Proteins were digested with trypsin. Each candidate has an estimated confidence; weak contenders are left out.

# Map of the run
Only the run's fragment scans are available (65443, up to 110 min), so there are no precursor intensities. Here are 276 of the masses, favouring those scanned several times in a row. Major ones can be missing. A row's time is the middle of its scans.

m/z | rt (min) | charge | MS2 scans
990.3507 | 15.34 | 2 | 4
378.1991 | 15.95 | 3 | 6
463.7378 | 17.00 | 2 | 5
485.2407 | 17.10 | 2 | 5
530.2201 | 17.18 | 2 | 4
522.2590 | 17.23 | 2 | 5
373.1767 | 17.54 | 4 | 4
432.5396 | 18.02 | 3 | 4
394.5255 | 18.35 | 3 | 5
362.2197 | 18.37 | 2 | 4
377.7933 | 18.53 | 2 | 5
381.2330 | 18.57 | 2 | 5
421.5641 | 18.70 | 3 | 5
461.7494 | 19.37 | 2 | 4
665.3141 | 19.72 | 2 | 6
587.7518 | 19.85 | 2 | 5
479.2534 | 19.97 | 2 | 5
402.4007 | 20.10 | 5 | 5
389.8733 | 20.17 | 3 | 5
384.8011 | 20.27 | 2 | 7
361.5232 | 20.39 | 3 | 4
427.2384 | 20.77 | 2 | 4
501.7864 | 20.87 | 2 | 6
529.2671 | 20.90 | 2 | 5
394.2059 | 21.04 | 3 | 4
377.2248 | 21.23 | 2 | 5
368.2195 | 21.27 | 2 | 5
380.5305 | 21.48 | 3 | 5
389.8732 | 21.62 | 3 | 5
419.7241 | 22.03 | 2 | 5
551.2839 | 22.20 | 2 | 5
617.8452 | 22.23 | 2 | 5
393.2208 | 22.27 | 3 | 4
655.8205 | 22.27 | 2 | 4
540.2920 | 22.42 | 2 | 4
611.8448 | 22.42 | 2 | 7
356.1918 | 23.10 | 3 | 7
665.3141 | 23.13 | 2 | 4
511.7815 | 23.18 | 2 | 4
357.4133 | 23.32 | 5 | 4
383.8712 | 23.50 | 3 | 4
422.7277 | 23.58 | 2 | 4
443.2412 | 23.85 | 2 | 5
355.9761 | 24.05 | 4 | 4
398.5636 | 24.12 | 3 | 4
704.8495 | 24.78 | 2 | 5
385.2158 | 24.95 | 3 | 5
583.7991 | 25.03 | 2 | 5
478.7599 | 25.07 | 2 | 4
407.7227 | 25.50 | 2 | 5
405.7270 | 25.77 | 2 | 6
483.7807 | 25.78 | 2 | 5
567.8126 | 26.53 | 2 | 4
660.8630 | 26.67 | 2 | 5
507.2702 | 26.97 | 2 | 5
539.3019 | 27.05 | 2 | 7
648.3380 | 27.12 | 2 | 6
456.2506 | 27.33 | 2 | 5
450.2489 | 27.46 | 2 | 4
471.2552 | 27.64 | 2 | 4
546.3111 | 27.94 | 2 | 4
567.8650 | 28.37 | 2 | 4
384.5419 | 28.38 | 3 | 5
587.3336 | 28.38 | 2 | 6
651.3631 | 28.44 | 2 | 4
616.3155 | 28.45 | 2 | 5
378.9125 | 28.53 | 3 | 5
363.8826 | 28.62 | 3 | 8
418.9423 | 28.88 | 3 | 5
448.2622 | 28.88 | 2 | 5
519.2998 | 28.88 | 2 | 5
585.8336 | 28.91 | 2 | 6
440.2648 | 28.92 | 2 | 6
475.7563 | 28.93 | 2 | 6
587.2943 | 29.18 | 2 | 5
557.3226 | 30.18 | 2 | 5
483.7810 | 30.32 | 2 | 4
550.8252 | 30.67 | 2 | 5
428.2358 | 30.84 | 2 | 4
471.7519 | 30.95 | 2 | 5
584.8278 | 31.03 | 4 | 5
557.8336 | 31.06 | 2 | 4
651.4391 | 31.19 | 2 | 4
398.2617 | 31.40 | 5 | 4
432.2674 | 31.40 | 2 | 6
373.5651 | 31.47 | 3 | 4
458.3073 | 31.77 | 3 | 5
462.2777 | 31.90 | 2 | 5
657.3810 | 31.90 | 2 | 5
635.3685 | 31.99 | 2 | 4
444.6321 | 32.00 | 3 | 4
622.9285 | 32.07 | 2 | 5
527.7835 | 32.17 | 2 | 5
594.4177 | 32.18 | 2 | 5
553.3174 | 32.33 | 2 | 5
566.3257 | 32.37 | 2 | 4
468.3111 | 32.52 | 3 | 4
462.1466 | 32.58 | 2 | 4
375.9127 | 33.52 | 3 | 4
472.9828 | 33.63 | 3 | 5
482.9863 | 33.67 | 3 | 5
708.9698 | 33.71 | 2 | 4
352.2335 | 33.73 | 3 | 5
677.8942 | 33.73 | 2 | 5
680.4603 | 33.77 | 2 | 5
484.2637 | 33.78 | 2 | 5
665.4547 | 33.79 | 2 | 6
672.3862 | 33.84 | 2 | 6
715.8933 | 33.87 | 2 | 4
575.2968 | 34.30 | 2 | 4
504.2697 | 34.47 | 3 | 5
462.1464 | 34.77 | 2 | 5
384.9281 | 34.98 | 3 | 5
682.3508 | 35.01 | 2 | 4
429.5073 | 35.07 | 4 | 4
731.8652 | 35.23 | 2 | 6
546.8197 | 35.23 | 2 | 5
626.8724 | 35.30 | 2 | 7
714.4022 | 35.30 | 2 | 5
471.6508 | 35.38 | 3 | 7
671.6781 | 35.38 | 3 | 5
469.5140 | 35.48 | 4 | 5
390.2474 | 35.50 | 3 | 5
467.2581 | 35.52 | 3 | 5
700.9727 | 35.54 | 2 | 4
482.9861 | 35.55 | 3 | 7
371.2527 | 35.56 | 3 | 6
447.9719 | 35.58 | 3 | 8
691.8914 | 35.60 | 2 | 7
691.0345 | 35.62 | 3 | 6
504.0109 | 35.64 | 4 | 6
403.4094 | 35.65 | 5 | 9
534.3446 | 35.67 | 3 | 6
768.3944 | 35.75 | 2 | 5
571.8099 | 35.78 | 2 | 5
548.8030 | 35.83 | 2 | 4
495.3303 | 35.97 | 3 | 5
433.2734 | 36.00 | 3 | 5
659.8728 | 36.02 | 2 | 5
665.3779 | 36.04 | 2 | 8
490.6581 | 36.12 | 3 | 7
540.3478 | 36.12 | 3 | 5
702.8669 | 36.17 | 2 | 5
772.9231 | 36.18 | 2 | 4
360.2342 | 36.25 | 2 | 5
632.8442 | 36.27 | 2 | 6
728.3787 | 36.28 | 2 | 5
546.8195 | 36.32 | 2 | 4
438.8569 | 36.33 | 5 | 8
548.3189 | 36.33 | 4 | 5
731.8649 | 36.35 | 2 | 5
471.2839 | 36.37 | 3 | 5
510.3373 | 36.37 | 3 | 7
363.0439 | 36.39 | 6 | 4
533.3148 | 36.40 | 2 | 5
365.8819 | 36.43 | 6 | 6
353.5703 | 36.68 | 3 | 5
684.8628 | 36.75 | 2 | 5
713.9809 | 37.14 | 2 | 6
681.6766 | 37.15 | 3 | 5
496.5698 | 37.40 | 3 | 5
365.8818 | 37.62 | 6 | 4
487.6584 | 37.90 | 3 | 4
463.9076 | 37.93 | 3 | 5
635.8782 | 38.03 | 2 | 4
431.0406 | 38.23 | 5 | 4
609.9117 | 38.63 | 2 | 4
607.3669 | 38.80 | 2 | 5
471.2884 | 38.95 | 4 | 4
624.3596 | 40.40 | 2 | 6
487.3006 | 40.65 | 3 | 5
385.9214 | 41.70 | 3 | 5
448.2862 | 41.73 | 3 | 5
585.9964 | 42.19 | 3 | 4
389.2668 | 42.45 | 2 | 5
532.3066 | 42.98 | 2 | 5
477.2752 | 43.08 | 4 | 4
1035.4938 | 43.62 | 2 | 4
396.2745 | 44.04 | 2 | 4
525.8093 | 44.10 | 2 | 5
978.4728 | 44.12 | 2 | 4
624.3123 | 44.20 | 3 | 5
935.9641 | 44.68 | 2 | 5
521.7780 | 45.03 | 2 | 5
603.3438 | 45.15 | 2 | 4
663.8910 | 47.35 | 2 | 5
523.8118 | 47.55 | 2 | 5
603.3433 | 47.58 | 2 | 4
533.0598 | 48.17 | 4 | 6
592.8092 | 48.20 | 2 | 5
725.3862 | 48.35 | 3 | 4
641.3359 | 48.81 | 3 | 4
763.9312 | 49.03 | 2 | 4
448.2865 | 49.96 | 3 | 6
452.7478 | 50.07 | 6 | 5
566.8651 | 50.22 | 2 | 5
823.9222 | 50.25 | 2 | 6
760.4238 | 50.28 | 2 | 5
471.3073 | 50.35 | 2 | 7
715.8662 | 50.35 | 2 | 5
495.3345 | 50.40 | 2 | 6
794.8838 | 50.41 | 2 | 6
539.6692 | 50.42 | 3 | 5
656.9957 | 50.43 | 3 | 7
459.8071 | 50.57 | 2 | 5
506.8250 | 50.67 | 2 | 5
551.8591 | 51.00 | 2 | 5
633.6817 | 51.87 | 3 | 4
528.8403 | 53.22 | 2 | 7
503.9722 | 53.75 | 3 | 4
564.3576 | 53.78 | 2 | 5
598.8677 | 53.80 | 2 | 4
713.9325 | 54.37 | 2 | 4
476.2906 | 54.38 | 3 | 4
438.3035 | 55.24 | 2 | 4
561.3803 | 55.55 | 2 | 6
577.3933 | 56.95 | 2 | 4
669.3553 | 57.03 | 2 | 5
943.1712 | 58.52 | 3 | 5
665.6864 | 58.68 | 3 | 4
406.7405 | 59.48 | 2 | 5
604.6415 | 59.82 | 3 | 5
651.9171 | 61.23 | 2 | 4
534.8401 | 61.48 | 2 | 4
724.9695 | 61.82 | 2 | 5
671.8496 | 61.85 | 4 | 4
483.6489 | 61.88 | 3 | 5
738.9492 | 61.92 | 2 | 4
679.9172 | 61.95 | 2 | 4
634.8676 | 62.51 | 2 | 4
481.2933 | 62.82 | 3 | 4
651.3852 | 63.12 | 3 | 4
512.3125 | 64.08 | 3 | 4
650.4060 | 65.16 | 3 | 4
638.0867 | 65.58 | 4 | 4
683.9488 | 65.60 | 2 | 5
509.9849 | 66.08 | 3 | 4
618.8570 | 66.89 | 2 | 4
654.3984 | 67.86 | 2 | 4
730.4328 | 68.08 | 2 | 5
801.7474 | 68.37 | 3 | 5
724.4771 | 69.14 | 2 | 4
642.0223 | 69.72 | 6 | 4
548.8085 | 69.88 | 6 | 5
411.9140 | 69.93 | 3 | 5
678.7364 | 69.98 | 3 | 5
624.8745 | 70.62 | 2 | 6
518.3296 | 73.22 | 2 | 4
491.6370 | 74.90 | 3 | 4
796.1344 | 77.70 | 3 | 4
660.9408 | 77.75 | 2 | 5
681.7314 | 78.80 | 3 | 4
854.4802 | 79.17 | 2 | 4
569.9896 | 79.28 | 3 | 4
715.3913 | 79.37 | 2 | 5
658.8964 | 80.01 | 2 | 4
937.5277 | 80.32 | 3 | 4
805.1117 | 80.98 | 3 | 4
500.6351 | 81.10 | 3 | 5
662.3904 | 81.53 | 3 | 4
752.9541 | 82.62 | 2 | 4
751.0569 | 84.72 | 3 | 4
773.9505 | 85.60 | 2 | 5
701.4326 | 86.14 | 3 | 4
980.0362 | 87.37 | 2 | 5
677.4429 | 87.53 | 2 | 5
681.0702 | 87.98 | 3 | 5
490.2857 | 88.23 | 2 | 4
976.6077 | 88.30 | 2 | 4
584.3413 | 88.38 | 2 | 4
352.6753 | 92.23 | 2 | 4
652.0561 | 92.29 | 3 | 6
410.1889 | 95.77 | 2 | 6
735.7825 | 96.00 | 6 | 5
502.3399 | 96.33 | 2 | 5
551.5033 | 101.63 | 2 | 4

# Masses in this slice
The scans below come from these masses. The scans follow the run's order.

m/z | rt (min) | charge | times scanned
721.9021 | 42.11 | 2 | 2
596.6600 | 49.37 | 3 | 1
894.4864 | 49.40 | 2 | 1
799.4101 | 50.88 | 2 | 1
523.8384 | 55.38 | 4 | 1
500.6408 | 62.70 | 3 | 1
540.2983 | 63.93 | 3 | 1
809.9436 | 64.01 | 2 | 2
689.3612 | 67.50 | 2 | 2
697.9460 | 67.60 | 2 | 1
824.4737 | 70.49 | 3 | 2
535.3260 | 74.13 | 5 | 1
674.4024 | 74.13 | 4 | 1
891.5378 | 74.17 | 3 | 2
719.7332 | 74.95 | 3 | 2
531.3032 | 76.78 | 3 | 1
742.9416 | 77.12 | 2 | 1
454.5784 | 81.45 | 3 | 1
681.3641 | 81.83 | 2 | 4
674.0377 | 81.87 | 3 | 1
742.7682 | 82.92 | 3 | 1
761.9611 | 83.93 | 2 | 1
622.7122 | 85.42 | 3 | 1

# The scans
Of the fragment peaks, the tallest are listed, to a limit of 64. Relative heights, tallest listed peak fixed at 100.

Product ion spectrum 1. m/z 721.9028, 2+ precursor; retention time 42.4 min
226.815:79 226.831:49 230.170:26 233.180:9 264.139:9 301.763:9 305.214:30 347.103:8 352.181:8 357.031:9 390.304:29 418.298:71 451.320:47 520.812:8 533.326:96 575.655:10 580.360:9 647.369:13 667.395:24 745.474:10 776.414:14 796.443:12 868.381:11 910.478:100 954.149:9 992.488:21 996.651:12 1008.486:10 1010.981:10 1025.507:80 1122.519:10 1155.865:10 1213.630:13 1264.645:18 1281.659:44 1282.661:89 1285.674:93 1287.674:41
Match: [+304.2071]-IN[+0.9840]NESEK[+304.2071] [99%]
Fragment ions: {"y1": 451.320, "y2": 580.360, "y3": 667.395, "y4": 796.443, "y5": 910.478, "y6": 1025.507, "b1": 418.298, "b2": 533.326, "b3": 647.369, "b4": 776.414, "b6": 992.488, "y6-NH3": 1008.486, "a1": 390.304, "intact tag": 305.214}

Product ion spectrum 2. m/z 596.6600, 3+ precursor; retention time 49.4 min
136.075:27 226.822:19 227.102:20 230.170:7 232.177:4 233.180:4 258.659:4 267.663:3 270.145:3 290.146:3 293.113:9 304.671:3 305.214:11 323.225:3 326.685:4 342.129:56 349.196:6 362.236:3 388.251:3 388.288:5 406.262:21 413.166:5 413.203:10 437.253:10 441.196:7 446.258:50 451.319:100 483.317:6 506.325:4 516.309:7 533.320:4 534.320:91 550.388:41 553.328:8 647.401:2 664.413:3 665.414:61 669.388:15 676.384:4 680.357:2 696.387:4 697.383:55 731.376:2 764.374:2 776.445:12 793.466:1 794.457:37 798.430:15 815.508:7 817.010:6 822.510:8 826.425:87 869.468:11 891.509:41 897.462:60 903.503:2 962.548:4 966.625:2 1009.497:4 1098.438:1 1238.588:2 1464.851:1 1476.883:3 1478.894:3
Match: [+304.2071]-TQYEAPEDVK[+304.2071] [99%]
Fragment ions: {"y1": 451.319, "y2": 550.388, "y3": 665.414, "y4": 794.457, "y5": 891.509, "y5^2+": 446.258, "y6": 962.548, "b1": 406.262, "b2": 534.320, "b3": 697.383, "b4": 826.425, "b5": 897.462, "b8": 1238.588, "y3-H2O": 647.401, "y4-H2O": 776.445, "y5-H2O^2+": 437.253, "b2-H2O": 516.309, "b3-NH3": 680.357, "a2": 506.325, "a3": 669.388, "a4": 798.430, "a5": 869.468, "internal-PE": 227.102, "internal-YE": 293.113, "internal-PED": 342.129, "internal-APED": 413.166, "internal-PEDV": 441.196, "imm. Y": 136.075, "intact tag": 305.214}

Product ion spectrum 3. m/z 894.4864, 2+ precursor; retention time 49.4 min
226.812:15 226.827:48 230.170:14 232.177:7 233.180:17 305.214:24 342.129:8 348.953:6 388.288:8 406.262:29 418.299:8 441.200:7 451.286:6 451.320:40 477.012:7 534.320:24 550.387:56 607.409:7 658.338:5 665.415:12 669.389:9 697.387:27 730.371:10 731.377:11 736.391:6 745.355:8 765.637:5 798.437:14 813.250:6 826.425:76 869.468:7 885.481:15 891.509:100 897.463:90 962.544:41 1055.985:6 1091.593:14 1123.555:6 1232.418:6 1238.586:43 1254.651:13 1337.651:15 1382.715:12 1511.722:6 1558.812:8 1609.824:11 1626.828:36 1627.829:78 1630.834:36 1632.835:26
Same neutral mass as scan 2, in a different charge state and at about the same time. Recurring here: scan 2's b4, b5, b8, y1, y2, y3, y5 and y6.
Match: [+304.2071]-TQYEAPEDVK[+304.2071] [99%]
Fragment ions: {"y1": 451.320, "y2": 550.387, "y3": 665.415, "y5": 891.509, "y6": 962.544, "y7": 1091.593, "y8": 1254.651, "y9": 1382.715, "b1": 406.262, "b2": 534.320, "b3": 697.387, "b4": 826.425, "b5": 897.463, "b7": 1123.555, "b8": 1238.586, "b9": 1337.651, "a3": 669.389, "a5": 869.468, "p-H2O^2+": 885.481, "internal-PED": 342.129, "internal-PEDV": 441.200, "intact tag": 305.214}

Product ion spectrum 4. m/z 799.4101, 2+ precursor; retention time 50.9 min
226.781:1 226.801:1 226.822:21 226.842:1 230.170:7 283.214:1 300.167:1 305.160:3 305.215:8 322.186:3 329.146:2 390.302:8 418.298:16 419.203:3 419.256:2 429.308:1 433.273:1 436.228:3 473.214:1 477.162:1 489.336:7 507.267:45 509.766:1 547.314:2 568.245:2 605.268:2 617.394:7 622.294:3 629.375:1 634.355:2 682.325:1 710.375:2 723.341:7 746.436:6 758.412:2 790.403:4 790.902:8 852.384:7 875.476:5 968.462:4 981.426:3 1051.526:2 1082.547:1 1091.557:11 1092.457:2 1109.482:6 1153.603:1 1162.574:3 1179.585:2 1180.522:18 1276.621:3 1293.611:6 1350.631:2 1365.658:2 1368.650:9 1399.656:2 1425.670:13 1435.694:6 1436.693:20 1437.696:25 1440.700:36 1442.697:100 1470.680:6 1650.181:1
Match: [+304.2071]-LAQEETDANFR [99%]
Fragment ions: {"y2": 322.186, "y3": 436.228, "y4": 507.267, "y5": 622.294, "y6": 723.341, "y7": 852.384, "y8": 981.426, "y9": 1109.482, "y10": 1180.522, "b1": 418.298, "b2": 489.336, "b3": 617.394, "b4": 746.436, "b5": 875.476, "b7": 1091.557, "b9": 1276.621, "y2-NH3": 305.160, "y3-NH3": 419.203, "y5-NH3": 605.268, "y9-NH3": 1092.457, "a1": 390.302, "p-H2O^2+": 790.403, "p-NH3^2+": 790.902, "internal-AQE": 329.146, "intact tag": 305.215}
Probably co-isolated: [+304.2071]-NQYEEIAQAAR, 2+, precursor 798.92. Ions: b2 547.314, y6 629.375, b3 710.375, y7 758.412, b5 968.462

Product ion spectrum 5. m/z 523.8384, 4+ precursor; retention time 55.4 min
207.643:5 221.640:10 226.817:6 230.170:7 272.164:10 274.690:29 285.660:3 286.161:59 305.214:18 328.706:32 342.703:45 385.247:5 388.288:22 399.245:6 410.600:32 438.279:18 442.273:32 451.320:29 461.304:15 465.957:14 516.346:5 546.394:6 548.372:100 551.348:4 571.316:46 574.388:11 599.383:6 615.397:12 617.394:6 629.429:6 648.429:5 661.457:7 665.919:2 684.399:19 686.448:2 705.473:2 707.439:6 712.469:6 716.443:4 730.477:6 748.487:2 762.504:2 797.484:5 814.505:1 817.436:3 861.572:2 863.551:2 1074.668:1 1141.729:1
Match: [+304.2071]-HEIIK[+304.2071]TTLPK[+304.2071] [99%]
Fragment ions: {"y1": 451.320, "y2": 548.372, "y2^2+": 274.690, "y3": 661.457, "y4": 762.504, "y5": 863.551, "y6^2+": 648.429, "b1": 442.273, "b1^2+": 221.640, "b2": 571.316, "b2^2+": 286.161, "b3": 684.399, "b3^2+": 342.703, "b4": 797.484, "b4^2+": 399.245, "b5^2+": 615.397, "b5^3+": 410.600, "b6^2+": 665.919, "b7^2+": 716.443, "b7-H2O^2+": 707.439, "internal-IK[+304.2071]": 546.394, "internal-IK[+304.2071]TT": 748.487, "intact tag": 305.214}

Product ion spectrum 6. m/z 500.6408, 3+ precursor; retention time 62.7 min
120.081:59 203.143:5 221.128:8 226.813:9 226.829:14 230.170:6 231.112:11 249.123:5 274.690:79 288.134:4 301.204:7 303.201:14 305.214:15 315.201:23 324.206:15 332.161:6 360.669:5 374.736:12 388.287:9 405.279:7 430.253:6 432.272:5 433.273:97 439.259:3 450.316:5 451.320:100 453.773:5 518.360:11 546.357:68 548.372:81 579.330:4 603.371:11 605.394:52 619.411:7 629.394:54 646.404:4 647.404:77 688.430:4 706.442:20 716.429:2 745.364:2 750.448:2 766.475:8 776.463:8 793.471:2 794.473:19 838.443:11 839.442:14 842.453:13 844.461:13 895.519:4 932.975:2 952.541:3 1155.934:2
Match: [+304.2071]-QLTFTGPK[+304.2071] [99%]
Fragment ions: {"y1": 451.320, "y2": 548.372, "y2^2+": 274.690, "y3": 605.394, "y3^2+": 303.201, "y4": 706.442, "b1": 433.273, "b2": 546.357, "b3": 647.404, "b4": 794.473, "b5": 895.519, "b6": 952.541, "y4-H2O": 688.430, "b3-H2O": 629.394, "b4-H2O": 776.463, "a1": 405.279, "a2": 518.360, "a3": 619.411, "a4": 766.475, "internal-TF-CO": 221.128, "internal-TF-H2O": 231.112, "internal-TF": 249.123, "imm. F": 120.081, "intact tag": 305.214}

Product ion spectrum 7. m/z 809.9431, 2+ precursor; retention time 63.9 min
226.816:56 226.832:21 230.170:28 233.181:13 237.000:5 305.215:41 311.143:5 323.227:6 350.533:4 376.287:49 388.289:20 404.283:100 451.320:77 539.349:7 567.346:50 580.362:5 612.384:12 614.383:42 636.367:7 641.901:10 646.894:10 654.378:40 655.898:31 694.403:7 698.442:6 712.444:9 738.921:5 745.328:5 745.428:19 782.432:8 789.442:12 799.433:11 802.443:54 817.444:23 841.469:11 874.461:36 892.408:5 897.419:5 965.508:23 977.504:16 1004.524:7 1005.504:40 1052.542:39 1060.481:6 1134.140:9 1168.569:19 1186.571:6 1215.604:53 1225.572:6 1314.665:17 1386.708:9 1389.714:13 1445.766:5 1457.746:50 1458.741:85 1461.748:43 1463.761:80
Match: [+304.2071]-VYSYGMYK[+304.2071] [99%]
Fragment ions: {"y1": 451.320, "y2": 614.383, "y3": 745.428, "y4": 802.443, "y5": 965.508, "y6": 1052.542, "y7": 1215.604, "b1": 404.283, "b2": 567.346, "b3": 654.378, "b4": 817.444, "b5": 874.461, "b6": 1005.504, "b7": 1168.569, "b3-H2O": 636.367, "b4-H2O": 799.433, "a1": 376.287, "a2": 539.349, "a4": 789.442, "a6": 977.504, "intact tag": 305.215}

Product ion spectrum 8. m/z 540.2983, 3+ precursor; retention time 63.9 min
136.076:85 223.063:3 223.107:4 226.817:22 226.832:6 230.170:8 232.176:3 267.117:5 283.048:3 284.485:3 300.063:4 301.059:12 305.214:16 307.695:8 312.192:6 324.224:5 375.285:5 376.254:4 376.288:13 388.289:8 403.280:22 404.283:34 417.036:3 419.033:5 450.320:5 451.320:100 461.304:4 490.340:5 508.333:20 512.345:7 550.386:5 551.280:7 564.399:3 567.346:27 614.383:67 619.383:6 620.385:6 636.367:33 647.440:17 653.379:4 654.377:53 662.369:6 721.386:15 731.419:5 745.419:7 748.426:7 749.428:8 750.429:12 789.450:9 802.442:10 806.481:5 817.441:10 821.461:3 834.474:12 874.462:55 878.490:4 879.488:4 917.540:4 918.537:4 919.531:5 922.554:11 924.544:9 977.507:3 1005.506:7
Same neutral mass as scan 7, at another charge and at about the same time. Recurring here: scan 7's b3, b4, b5, b6, y1, y2, y3 and y4.
Match: [+304.2071]-VYSYGMYK[+304.2071] [99%]
Fragment ions: {"y1": 451.320, "y2": 614.383, "y2^2+": 307.695, "y3": 745.419, "y4": 802.442, "b1": 404.283, "b2": 567.346, "b3": 654.377, "b4": 817.441, "b5": 874.462, "b6": 1005.506, "b3-H2O": 636.367, "a1": 376.288, "a4": 789.450, "a6": 977.507, "imm. Y": 136.076, "intact tag": 305.214}

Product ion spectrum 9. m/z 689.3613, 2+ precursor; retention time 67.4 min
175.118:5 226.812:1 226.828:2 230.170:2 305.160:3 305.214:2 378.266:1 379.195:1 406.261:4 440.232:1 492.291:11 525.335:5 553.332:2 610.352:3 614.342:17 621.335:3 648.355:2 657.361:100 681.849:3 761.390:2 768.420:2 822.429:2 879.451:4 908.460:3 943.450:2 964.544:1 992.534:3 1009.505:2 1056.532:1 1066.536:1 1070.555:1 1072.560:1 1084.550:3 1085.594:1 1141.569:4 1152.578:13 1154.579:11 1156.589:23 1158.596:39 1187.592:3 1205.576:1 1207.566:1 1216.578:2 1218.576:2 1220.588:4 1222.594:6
Match: [+304.2071]-TFGM[+15.9949]EGLFR [90%]
Fragment ions: {"y1": 175.118, "y4": 492.291, "y5": 621.335, "b1": 406.261, "b2": 553.332, "b3": 610.352, "b6": 943.450, "b7": 1056.532, "y2-NH3": 305.160, "y7-CH4SO": 761.390, "y8-CH4SO": 908.460, "b5-CH4SO": 822.429, "b6-CH4SO": 879.451, "b7-CH4SO": 992.534, "a1": 378.266, "a2": 525.335, "p-CH4SO^2+": 657.361, "intact tag": 305.214}

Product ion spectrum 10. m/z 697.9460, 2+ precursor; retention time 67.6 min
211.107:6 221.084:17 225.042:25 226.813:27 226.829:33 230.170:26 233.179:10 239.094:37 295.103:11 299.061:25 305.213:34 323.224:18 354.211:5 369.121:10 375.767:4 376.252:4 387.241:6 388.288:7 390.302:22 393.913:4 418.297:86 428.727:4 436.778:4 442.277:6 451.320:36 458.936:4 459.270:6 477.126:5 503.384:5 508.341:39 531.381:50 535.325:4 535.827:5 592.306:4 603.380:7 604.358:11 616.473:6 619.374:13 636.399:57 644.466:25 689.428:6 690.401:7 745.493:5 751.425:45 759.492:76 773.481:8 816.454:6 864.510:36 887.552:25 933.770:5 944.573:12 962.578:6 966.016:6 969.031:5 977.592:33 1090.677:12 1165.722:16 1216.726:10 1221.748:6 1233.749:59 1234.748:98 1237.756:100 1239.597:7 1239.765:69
Match: [+304.2071]-LLLDQGK[+304.2071] [99%]
Fragment ions: {"y1": 451.320, "y2": 508.341, "y3": 636.399, "y4": 751.425, "y5": 864.510, "y6": 977.592, "b1": 418.297, "b2": 531.381, "b3": 644.466, "b4": 759.492, "b5": 887.552, "b6": 944.573, "y3-NH3": 619.374, "a1": 390.302, "a2": 503.384, "a3": 616.473, "p-NH3^2+": 689.428, "intact tag": 305.213}

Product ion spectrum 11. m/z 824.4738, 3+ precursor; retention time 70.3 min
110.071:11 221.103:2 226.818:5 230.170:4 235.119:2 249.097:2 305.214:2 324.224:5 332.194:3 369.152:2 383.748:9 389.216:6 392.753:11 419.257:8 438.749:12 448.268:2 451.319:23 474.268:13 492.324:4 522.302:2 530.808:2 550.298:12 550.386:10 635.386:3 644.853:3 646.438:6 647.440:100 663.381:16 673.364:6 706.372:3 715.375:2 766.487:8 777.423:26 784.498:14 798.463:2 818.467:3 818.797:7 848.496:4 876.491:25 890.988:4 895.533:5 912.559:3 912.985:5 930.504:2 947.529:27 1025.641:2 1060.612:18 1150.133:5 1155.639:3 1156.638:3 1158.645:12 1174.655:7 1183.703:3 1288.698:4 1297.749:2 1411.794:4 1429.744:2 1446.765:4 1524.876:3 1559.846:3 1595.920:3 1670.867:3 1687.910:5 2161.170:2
Match: [+304.2071]-NMINVALNNGTLQHPVK[+304.2071] [99%]
Fragment ions: {"y1": 451.319, "y2": 550.386, "y3": 647.440, "y3^2+": 324.224, "y4": 784.498, "y4^2+": 392.753, "y5": 912.559, "y6": 1025.641, "y8": 1183.703, "y9": 1297.749, "y10": 1411.794, "y11": 1524.876, "y12": 1595.920, "y12^2+": 798.463, "b1": 419.257, "b2": 550.298, "b3": 663.381, "b4": 777.423, "b5": 876.491, "b6": 947.529, "b7": 1060.612, "b8": 1174.655, "b9": 1288.698, "b11": 1446.765, "b12": 1559.846, "b13": 1687.910, "b14^2+": 912.985, "y4-H2O": 766.487, "y5-NH3": 895.533, "y5-NH3^2+": 448.268, "b6-NH3": 930.504, "b8-H2O": 1156.638, "b11-NH3": 1429.744, "b13-NH3": 1670.867, "a2": 522.302, "a3": 635.386, "a5": 848.496, "p-H2O^3+": 818.467, "p-NH3^3+": 818.797, "internal-HP": 235.119, "imm. H": 110.071, "intact tag": 305.214}

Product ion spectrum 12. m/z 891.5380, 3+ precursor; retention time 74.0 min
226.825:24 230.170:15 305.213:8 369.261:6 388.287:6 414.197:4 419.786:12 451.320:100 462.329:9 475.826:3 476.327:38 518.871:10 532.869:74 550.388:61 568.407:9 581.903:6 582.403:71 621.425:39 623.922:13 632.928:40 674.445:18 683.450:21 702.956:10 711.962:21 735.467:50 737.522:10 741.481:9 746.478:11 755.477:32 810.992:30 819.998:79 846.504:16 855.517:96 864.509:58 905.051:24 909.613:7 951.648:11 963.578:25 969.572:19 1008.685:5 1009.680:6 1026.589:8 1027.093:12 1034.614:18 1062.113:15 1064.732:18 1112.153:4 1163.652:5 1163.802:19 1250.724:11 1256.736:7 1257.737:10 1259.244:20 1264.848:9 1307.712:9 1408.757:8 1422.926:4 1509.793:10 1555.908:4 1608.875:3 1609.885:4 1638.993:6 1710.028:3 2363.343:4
Match: [+304.2071]-K[+304.2071]TLLVTTGSEAVENAVK[+304.2071] [99%]
Fragment ions: {"y1": 451.320, "y2": 550.388, "y3": 621.425, "y4": 735.467, "y5": 864.509, "y6": 963.578, "y7": 1034.614, "y8": 1163.652, "y10": 1307.712, "y11": 1408.757, "y12": 1509.793, "y13": 1608.875, "b1": 737.522, "b1^2+": 369.261, "b2^2+": 419.786, "b3": 951.648, "b3^2+": 476.327, "b4": 1064.732, "b4^2+": 532.869, "b5": 1163.802, "b5^2+": 582.403, "b6": 1264.848, "b6^2+": 632.928, "b7^2+": 683.450, "b8": 1422.926, "b8^2+": 711.962, "b9^2+": 755.477, "b10": 1638.993, "b10^2+": 819.998, "b11": 1710.028, "b11^2+": 855.517, "b12^2+": 905.051, "b13^2+": 969.572, "b14^2+": 1026.589, "b15^2+": 1062.113, "y5-H2O": 846.504, "b6-H2O^2+": 623.922, "b7-H2O^2+": 674.445, "b8-H2O^2+": 702.956, "b9-H2O^2+": 746.478, "b10-H2O^2+": 810.992, "internal-AVEN": 414.197, "intact tag": 305.213, "b14^2+ isotope": 1027.093, "y13 isotope": 1609.885}

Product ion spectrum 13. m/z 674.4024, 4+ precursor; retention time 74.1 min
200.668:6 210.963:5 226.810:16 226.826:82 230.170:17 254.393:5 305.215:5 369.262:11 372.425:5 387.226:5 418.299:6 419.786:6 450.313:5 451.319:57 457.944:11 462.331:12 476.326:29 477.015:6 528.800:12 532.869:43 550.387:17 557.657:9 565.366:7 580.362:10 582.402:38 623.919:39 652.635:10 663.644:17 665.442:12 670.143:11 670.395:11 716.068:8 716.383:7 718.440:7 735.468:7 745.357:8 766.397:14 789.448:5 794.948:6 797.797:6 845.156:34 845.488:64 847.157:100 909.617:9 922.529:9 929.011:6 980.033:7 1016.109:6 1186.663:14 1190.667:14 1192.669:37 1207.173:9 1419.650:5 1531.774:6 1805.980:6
Relative to scan 12, the neutral mass is about 21.99 Da heavier. Recurring here: scan 12's b1^2+, b2^2+, b3^2+, b4^2+, b5^2+, y1, y2 and y4. Moved by the same mass: scan 12's y12 to 1531.774.
Match: [+304.2071]-K[+304.2071]TLLVTTGSEAVENAVK[+304.2071] with a sodium ion in place of a proton (+21.982 Da) (unlocalised) [90%]
Fragment ions: {"y1": 451.319, "y2": 550.387, "y4": 735.468, "y7^2+": 528.800, "y12": 1531.774, "y12^2+": 766.397, "y15^2+": 929.011, "b1^2+": 369.262, "b2^2+": 419.786, "b3^2+": 476.326, "b4^2+": 532.869, "b5^2+": 582.402, "y4-NH3": 718.440, "b6-H2O^2+": 623.919, "p-NH3^4+": 670.143, "intact tag": 305.215, "p-NH3^4+ isotope": 670.395}

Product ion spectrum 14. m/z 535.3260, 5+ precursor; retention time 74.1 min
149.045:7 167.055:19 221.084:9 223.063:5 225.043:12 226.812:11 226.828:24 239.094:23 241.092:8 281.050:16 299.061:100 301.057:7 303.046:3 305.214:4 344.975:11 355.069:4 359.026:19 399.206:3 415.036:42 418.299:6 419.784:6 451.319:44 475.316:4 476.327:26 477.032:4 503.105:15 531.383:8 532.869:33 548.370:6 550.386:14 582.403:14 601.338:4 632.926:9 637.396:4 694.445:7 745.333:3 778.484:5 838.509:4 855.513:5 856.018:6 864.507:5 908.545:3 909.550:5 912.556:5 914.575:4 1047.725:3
Same neutral mass as scan 12, at another charge and at about the same time. Recurring here: scan 12's b3^2+, b4^2+, b5^2+, b6^2+, b11^2+, y1, y2 and y5.
Match: [+304.2071]-K[+304.2071]TLLVTTGSEAVENAVK[+304.2071] [99%]
Fragment ions: {"y1": 451.319, "y2": 550.386, "y5": 864.507, "b2^2+": 419.784, "b3^2+": 476.327, "b4^2+": 532.869, "b5^2+": 582.403, "b6^2+": 632.926, "b11^2+": 855.513, "intact tag": 305.214, "b11^2+ isotope": 856.018}

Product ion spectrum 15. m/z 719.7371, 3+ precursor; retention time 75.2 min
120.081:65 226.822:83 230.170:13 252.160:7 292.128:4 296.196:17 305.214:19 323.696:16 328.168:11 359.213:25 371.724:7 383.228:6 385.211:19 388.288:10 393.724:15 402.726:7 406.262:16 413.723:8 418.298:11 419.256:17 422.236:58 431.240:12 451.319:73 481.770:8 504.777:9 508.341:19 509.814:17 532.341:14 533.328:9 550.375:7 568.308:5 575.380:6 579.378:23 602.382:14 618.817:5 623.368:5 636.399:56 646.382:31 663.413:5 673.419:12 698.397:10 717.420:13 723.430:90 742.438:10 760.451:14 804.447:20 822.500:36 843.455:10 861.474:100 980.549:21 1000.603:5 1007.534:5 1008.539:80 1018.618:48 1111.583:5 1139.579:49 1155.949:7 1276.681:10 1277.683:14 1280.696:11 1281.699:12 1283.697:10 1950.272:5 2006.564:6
Match: [+304.2071]-NLNASGFMPVVSGQK[+304.2071] [99%]
Fragment ions: {"y1": 451.319, "y2": 579.378, "y3": 636.399, "y4": 723.430, "y5": 822.500, "y7": 1018.618, "y7^2+": 509.814, "b1": 419.256, "b2": 532.341, "b3": 646.382, "b4": 717.420, "b5": 804.447, "b6": 861.474, "b7": 1008.539, "b8": 1139.579, "y7-H2O": 1000.603, "b6-H2O": 843.455, "a7": 980.549, "a8": 1111.583, "internal-SGF": 292.128, "internal-PVV": 296.196, "internal-MPV": 328.168, "internal-PVVS": 383.228, "internal-PVVSGQ": 568.308, "imm. F": 120.081, "intact tag": 305.214}

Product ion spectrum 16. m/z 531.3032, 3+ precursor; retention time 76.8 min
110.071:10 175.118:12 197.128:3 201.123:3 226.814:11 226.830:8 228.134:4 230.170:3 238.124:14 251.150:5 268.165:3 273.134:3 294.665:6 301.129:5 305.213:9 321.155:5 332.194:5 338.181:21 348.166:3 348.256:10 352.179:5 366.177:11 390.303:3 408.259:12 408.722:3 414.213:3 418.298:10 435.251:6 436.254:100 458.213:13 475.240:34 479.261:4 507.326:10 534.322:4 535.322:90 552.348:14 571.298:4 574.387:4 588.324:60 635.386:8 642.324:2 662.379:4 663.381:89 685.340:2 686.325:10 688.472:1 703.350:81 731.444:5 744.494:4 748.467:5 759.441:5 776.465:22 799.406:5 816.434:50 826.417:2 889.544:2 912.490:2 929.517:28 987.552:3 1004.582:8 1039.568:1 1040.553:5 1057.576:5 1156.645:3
Match: [+304.2071]-MVQLLDIHYR [99%]
Fragment ions: {"y1": 175.118, "y2": 338.181, "y3": 475.240, "y3^2+": 238.124, "y4": 588.324, "y4^2+": 294.665, "y5": 703.350, "y5^2+": 352.179, "y6": 816.434, "y6^2+": 408.722, "y7": 929.517, "y8": 1057.576, "y9": 1156.645, "b1": 436.254, "b2": 535.322, "b3": 663.381, "b4": 776.465, "b5": 889.544, "b6": 1004.582, "y2-NH3": 321.155, "y3-NH3": 458.213, "y4-NH3": 571.298, "y5-H2O": 685.340, "y5-NH3": 686.325, "y6-NH3": 799.406, "y7-NH3": 912.490, "y8-H2O": 1039.568, "y8-NH3": 1040.553, "b4-NH3": 759.441, "b6-NH3": 987.552, "a1": 408.259, "a2": 507.326, "a3": 635.386, "a4": 748.467, "internal-VQ": 228.134, "internal-IH": 251.150, "internal-HY-CO": 273.134, "internal-HY": 301.129, "internal-DIH": 366.177, "internal-IHY": 414.213, "internal-LDIH": 479.261, "imm. H": 110.071, "intact tag": 305.213}

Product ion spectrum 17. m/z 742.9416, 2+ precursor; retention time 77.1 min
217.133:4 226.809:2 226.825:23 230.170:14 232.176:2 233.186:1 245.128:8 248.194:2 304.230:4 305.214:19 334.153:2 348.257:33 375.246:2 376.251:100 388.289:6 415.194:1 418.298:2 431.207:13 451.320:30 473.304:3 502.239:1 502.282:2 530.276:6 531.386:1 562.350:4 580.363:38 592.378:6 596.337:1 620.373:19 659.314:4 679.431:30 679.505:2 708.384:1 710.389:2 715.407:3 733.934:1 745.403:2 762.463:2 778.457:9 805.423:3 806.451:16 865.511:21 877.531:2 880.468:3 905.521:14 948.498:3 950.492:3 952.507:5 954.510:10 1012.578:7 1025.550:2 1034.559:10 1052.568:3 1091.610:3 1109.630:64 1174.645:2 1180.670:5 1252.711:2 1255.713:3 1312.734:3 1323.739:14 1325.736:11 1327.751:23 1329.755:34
Match: [+304.2071]-APFWVEK[+304.2071] [99%]
Fragment ions: {"y1": 451.320, "y2": 580.363, "y3": 679.431, "y4": 865.511, "y5": 1012.578, "y6": 1109.630, "b1": 376.251, "b2": 473.304, "b3": 620.373, "b4": 806.451, "b5": 905.521, "b6": 1034.559, "y2-H2O": 562.350, "a1": 348.257, "a3": 592.378, "a4": 778.457, "a5": 877.531, "p-H2O^2+": 733.934, "internal-PF-CO": 217.133, "internal-PF": 245.128, "internal-FW": 334.153, "internal-WVE": 415.194, "internal-PFW": 431.207, "internal-PFWV": 530.276, "internal-PFWVE": 659.314, "intact tag": 305.214}

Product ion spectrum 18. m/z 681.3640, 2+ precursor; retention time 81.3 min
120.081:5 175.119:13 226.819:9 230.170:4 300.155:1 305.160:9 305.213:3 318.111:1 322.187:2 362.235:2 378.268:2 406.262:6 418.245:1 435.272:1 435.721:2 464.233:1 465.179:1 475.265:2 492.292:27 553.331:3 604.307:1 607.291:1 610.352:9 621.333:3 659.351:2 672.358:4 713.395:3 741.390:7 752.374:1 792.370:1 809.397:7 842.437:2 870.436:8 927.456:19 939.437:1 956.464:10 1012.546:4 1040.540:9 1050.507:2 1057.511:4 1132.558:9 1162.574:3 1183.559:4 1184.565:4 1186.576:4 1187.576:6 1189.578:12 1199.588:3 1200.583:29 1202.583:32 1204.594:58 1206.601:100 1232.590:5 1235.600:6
Against scan 9, the neutral mass is about 15.99 Da lighter. The peaks in common include that scan's b1, b2, b3, y1, y4 and y5. Shifted by that mass: scan 9's b6 to 927.456, b7 to 1040.540.
Match: [+304.2071]-TFGMEGLFR [99%]
Fragment ions: {"y1": 175.119, "y2": 322.187, "y3": 435.272, "y4": 492.292, "y5": 621.333, "y6": 752.374, "y7": 809.397, "y8": 956.464, "b1": 406.262, "b2": 553.331, "b3": 610.352, "b4": 741.390, "b5": 870.436, "b6": 927.456, "b7": 1040.540, "y2-NH3": 305.160, "y3-NH3": 418.245, "y4-NH3": 475.265, "y5-NH3": 604.307, "y7-NH3": 792.370, "y8-NH3": 939.437, "a1": 378.268, "a4": 713.395, "a5": 842.437, "a7": 1012.546, "p-H2O^2+": 672.358, "internal-EGL": 300.155, "internal-GME": 318.111, "internal-FGME": 465.179, "imm. F": 120.081, "intact tag": 305.213}

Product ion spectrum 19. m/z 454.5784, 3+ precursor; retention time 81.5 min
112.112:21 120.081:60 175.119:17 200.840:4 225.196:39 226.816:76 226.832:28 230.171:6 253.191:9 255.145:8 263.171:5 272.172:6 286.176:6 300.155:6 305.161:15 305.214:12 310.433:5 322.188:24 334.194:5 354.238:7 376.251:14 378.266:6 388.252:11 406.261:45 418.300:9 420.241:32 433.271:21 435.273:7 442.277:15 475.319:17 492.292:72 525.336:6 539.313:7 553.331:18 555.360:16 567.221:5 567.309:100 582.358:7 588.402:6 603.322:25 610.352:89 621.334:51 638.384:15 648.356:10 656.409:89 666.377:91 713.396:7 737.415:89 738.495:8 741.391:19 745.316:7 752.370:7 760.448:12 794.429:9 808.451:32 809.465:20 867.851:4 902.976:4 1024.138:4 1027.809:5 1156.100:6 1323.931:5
Same neutral mass as scan 18, in a different charge state and at about the same time. Recurring here: scan 18's b3, b4, y1, y2, y3, y4, y5 and y6.
Match: [+304.2071]-TFGMEGLFR [99%]
Fragment ions: {"y1": 175.119, "y2": 322.188, "y3": 435.273, "y4": 492.292, "y5": 621.334, "y6": 752.370, "b1": 406.261, "b2": 553.331, "b3": 610.352, "b4": 741.391, "y2-NH3": 305.161, "y5-H2O": 603.322, "a1": 378.266, "a2": 525.336, "a3": 582.358, "a4": 713.396, "internal-EGL": 300.155, "imm. F": 120.081, "intact tag": 305.214}

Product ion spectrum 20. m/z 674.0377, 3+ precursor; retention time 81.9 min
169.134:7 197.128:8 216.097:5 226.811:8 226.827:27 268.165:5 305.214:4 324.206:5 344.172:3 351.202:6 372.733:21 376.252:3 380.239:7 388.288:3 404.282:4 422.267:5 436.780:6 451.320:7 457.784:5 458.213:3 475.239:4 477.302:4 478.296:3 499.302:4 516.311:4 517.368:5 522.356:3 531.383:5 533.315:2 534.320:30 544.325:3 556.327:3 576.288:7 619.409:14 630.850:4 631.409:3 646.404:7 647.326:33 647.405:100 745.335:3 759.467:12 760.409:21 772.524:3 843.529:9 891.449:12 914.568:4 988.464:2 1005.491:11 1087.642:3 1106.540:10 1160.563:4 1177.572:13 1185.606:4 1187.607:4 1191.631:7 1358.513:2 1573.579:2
Match: [+304.2071]-ATGLPVATNMIATNWR [99%]
Fragment ions: {"y3": 475.239, "y4": 576.288, "y5": 647.326, "y6": 760.409, "y7": 891.449, "y8": 1005.491, "y9": 1106.540, "y10": 1177.572, "b1": 376.252, "b2": 477.302, "b3": 534.320, "b4": 647.405, "b6": 843.529, "b7": 914.568, "y2-NH3": 344.172, "y3-NH3": 458.213, "y8-NH3": 988.464, "y10-NH3": 1160.563, "b3-H2O": 516.311, "a4": 619.409, "internal-PV-CO": 169.134, "internal-PV": 197.128, "internal-TN": 216.097, "internal-GLP": 268.165, "intact tag": 305.214}

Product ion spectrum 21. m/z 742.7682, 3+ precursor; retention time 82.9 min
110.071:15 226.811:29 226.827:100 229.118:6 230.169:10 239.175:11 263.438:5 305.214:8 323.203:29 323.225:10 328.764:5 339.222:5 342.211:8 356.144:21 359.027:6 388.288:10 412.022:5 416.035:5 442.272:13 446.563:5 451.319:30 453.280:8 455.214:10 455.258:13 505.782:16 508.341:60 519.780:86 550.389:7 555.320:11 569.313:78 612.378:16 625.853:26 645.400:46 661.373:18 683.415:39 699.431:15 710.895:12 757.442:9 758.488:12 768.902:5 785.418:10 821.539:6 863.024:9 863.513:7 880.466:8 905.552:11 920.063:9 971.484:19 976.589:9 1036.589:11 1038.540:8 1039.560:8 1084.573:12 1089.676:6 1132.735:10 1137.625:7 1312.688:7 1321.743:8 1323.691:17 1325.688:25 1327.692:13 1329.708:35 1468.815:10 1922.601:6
Match: [+304.2071]-HGLAPEEVLAFIHGK[+304.2071] [99%]
Fragment ions: {"y1": 451.319, "y2": 508.341, "y3": 645.400, "y3^2+": 323.203, "y4": 758.488, "y5": 905.552, "y5^2+": 453.280, "y6": 976.589, "y7": 1089.676, "b1": 442.272, "b3": 612.378, "b4": 683.415, "b4^2+": 342.211, "b6^2+": 455.258, "b7^2+": 519.780, "b8": 1137.625, "b8^2+": 569.313, "b9^2+": 625.853, "b10": 1321.743, "b10^2+": 661.373, "b11": 1468.815, "internal-EV": 229.118, "internal-PEE": 356.144, "internal-PEEV": 455.214, "imm. H": 110.071, "intact tag": 305.214}

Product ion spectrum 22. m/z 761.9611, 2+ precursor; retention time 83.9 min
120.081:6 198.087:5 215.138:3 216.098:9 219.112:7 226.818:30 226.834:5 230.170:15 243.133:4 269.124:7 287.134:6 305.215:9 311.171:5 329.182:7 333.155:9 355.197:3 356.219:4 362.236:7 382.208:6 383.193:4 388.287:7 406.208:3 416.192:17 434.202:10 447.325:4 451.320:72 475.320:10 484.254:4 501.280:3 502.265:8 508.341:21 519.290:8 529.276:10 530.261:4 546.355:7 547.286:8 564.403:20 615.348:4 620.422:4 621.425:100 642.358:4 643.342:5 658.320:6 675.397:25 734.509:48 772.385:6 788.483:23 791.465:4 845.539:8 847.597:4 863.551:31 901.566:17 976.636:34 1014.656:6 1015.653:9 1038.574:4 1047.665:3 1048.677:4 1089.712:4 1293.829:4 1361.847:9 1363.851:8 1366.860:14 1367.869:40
Match: FANTLLELGIK[+304.2071] [99%]
Fragment ions: {"y1": 451.320, "y2": 564.403, "y3": 621.425, "y4": 734.509, "y5": 863.551, "y6": 976.636, "y7": 1089.712, "b2": 219.112, "b3": 333.155, "b4": 434.202, "b5": 547.286, "y5-H2O": 845.539, "b4-H2O": 416.192, "b5-H2O": 529.276, "b5-NH3": 530.261, "b6-H2O": 642.358, "b6-NH3": 643.342, "b7-NH3": 772.385, "a4": 406.208, "a5": 519.290, "internal-NT-H2O": 198.087, "internal-TL": 215.138, "internal-NT": 216.098, "internal-LE": 243.133, "internal-ANT-H2O": 269.124, "internal-ANT": 287.134, "internal-NTL-H2O": 311.171, "internal-NTL": 329.182, "internal-LLE": 356.219, "imm. F": 120.081, "intact tag": 305.215}

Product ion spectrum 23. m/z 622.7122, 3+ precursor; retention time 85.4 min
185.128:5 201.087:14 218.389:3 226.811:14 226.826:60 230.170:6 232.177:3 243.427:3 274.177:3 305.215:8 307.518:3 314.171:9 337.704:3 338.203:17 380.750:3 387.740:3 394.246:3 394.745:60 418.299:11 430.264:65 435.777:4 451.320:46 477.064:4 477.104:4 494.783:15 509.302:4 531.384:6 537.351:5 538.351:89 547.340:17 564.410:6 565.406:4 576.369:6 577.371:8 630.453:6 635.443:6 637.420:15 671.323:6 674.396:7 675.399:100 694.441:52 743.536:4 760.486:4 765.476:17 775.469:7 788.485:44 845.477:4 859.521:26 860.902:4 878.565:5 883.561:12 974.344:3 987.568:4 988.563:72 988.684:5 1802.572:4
Match: [+304.2071]-LEQIAELAGVSK[+304.2071] [99%]
Fragment ions: {"y1": 451.320, "y2": 538.351, "y3": 637.420, "y4": 694.441, "y5": 765.476, "y6": 878.565, "b1": 418.299, "b2": 547.340, "b3": 675.399, "b4": 788.485, "b5": 859.521, "b6": 988.563, "a4": 760.486, "internal-IA": 185.128, "internal-AE": 201.087, "internal-IAE": 314.171, "intact tag": 305.215}

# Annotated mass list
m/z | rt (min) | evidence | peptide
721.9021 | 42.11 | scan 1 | [+304.2071]-IN[+0.9840]NESEK[+304.2071]
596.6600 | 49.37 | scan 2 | [+304.2071]-TQYEAPEDVK[+304.2071]
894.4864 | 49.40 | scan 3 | [+304.2071]-TQYEAPEDVK[+304.2071]
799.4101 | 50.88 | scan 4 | [+304.2071]-LAQEETDANFR
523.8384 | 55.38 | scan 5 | [+304.2071]-HEIIK[+304.2071]TTLPK[+304.2071]
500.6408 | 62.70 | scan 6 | [+304.2071]-QLTFTGPK[+304.2071]
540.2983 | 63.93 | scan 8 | [+304.2071]-VYSYGMYK[+304.2071]
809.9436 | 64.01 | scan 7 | [+304.2071]-VYSYGMYK[+304.2071]
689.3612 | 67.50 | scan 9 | [+304.2071]-TFGM[+15.9949]EGLFR
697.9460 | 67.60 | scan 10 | [+304.2071]-LLLDQGK[+304.2071]
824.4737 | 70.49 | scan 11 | [+304.2071]-NMINVALNNGTLQHPVK[+304.2071]
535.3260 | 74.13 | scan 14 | [+304.2071]-K[+304.2071]TLLVTTGSEAVENAVK[+304.2071]
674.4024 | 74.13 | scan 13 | [+304.2071]-K[+304.2071]TLLVTTGSEAVENAVK[+304.2071] with a sodium ion in place of a proton (+21.982 Da); the site is not settled
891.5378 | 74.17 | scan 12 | [+304.2071]-K[+304.2071]TLLVTTGSEAVENAVK[+304.2071]
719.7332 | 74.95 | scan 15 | [+304.2071]-NLNASGFMPVVSGQK[+304.2071]
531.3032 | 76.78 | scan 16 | [+304.2071]-MVQLLDIHYR
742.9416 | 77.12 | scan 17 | [+304.2071]-APFWVEK[+304.2071]
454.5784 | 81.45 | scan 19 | [+304.2071]-TFGMEGLFR
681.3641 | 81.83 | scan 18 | [+304.2071]-TFGMEGLFR
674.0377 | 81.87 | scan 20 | [+304.2071]-ATGLPVATNMIATNWR
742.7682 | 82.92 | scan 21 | [+304.2071]-HGLAPEEVLAFIHGK[+304.2071]
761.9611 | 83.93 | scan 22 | FANTLLELGIK[+304.2071]
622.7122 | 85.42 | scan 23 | [+304.2071]-LEQIAELAGVSK[+304.2071]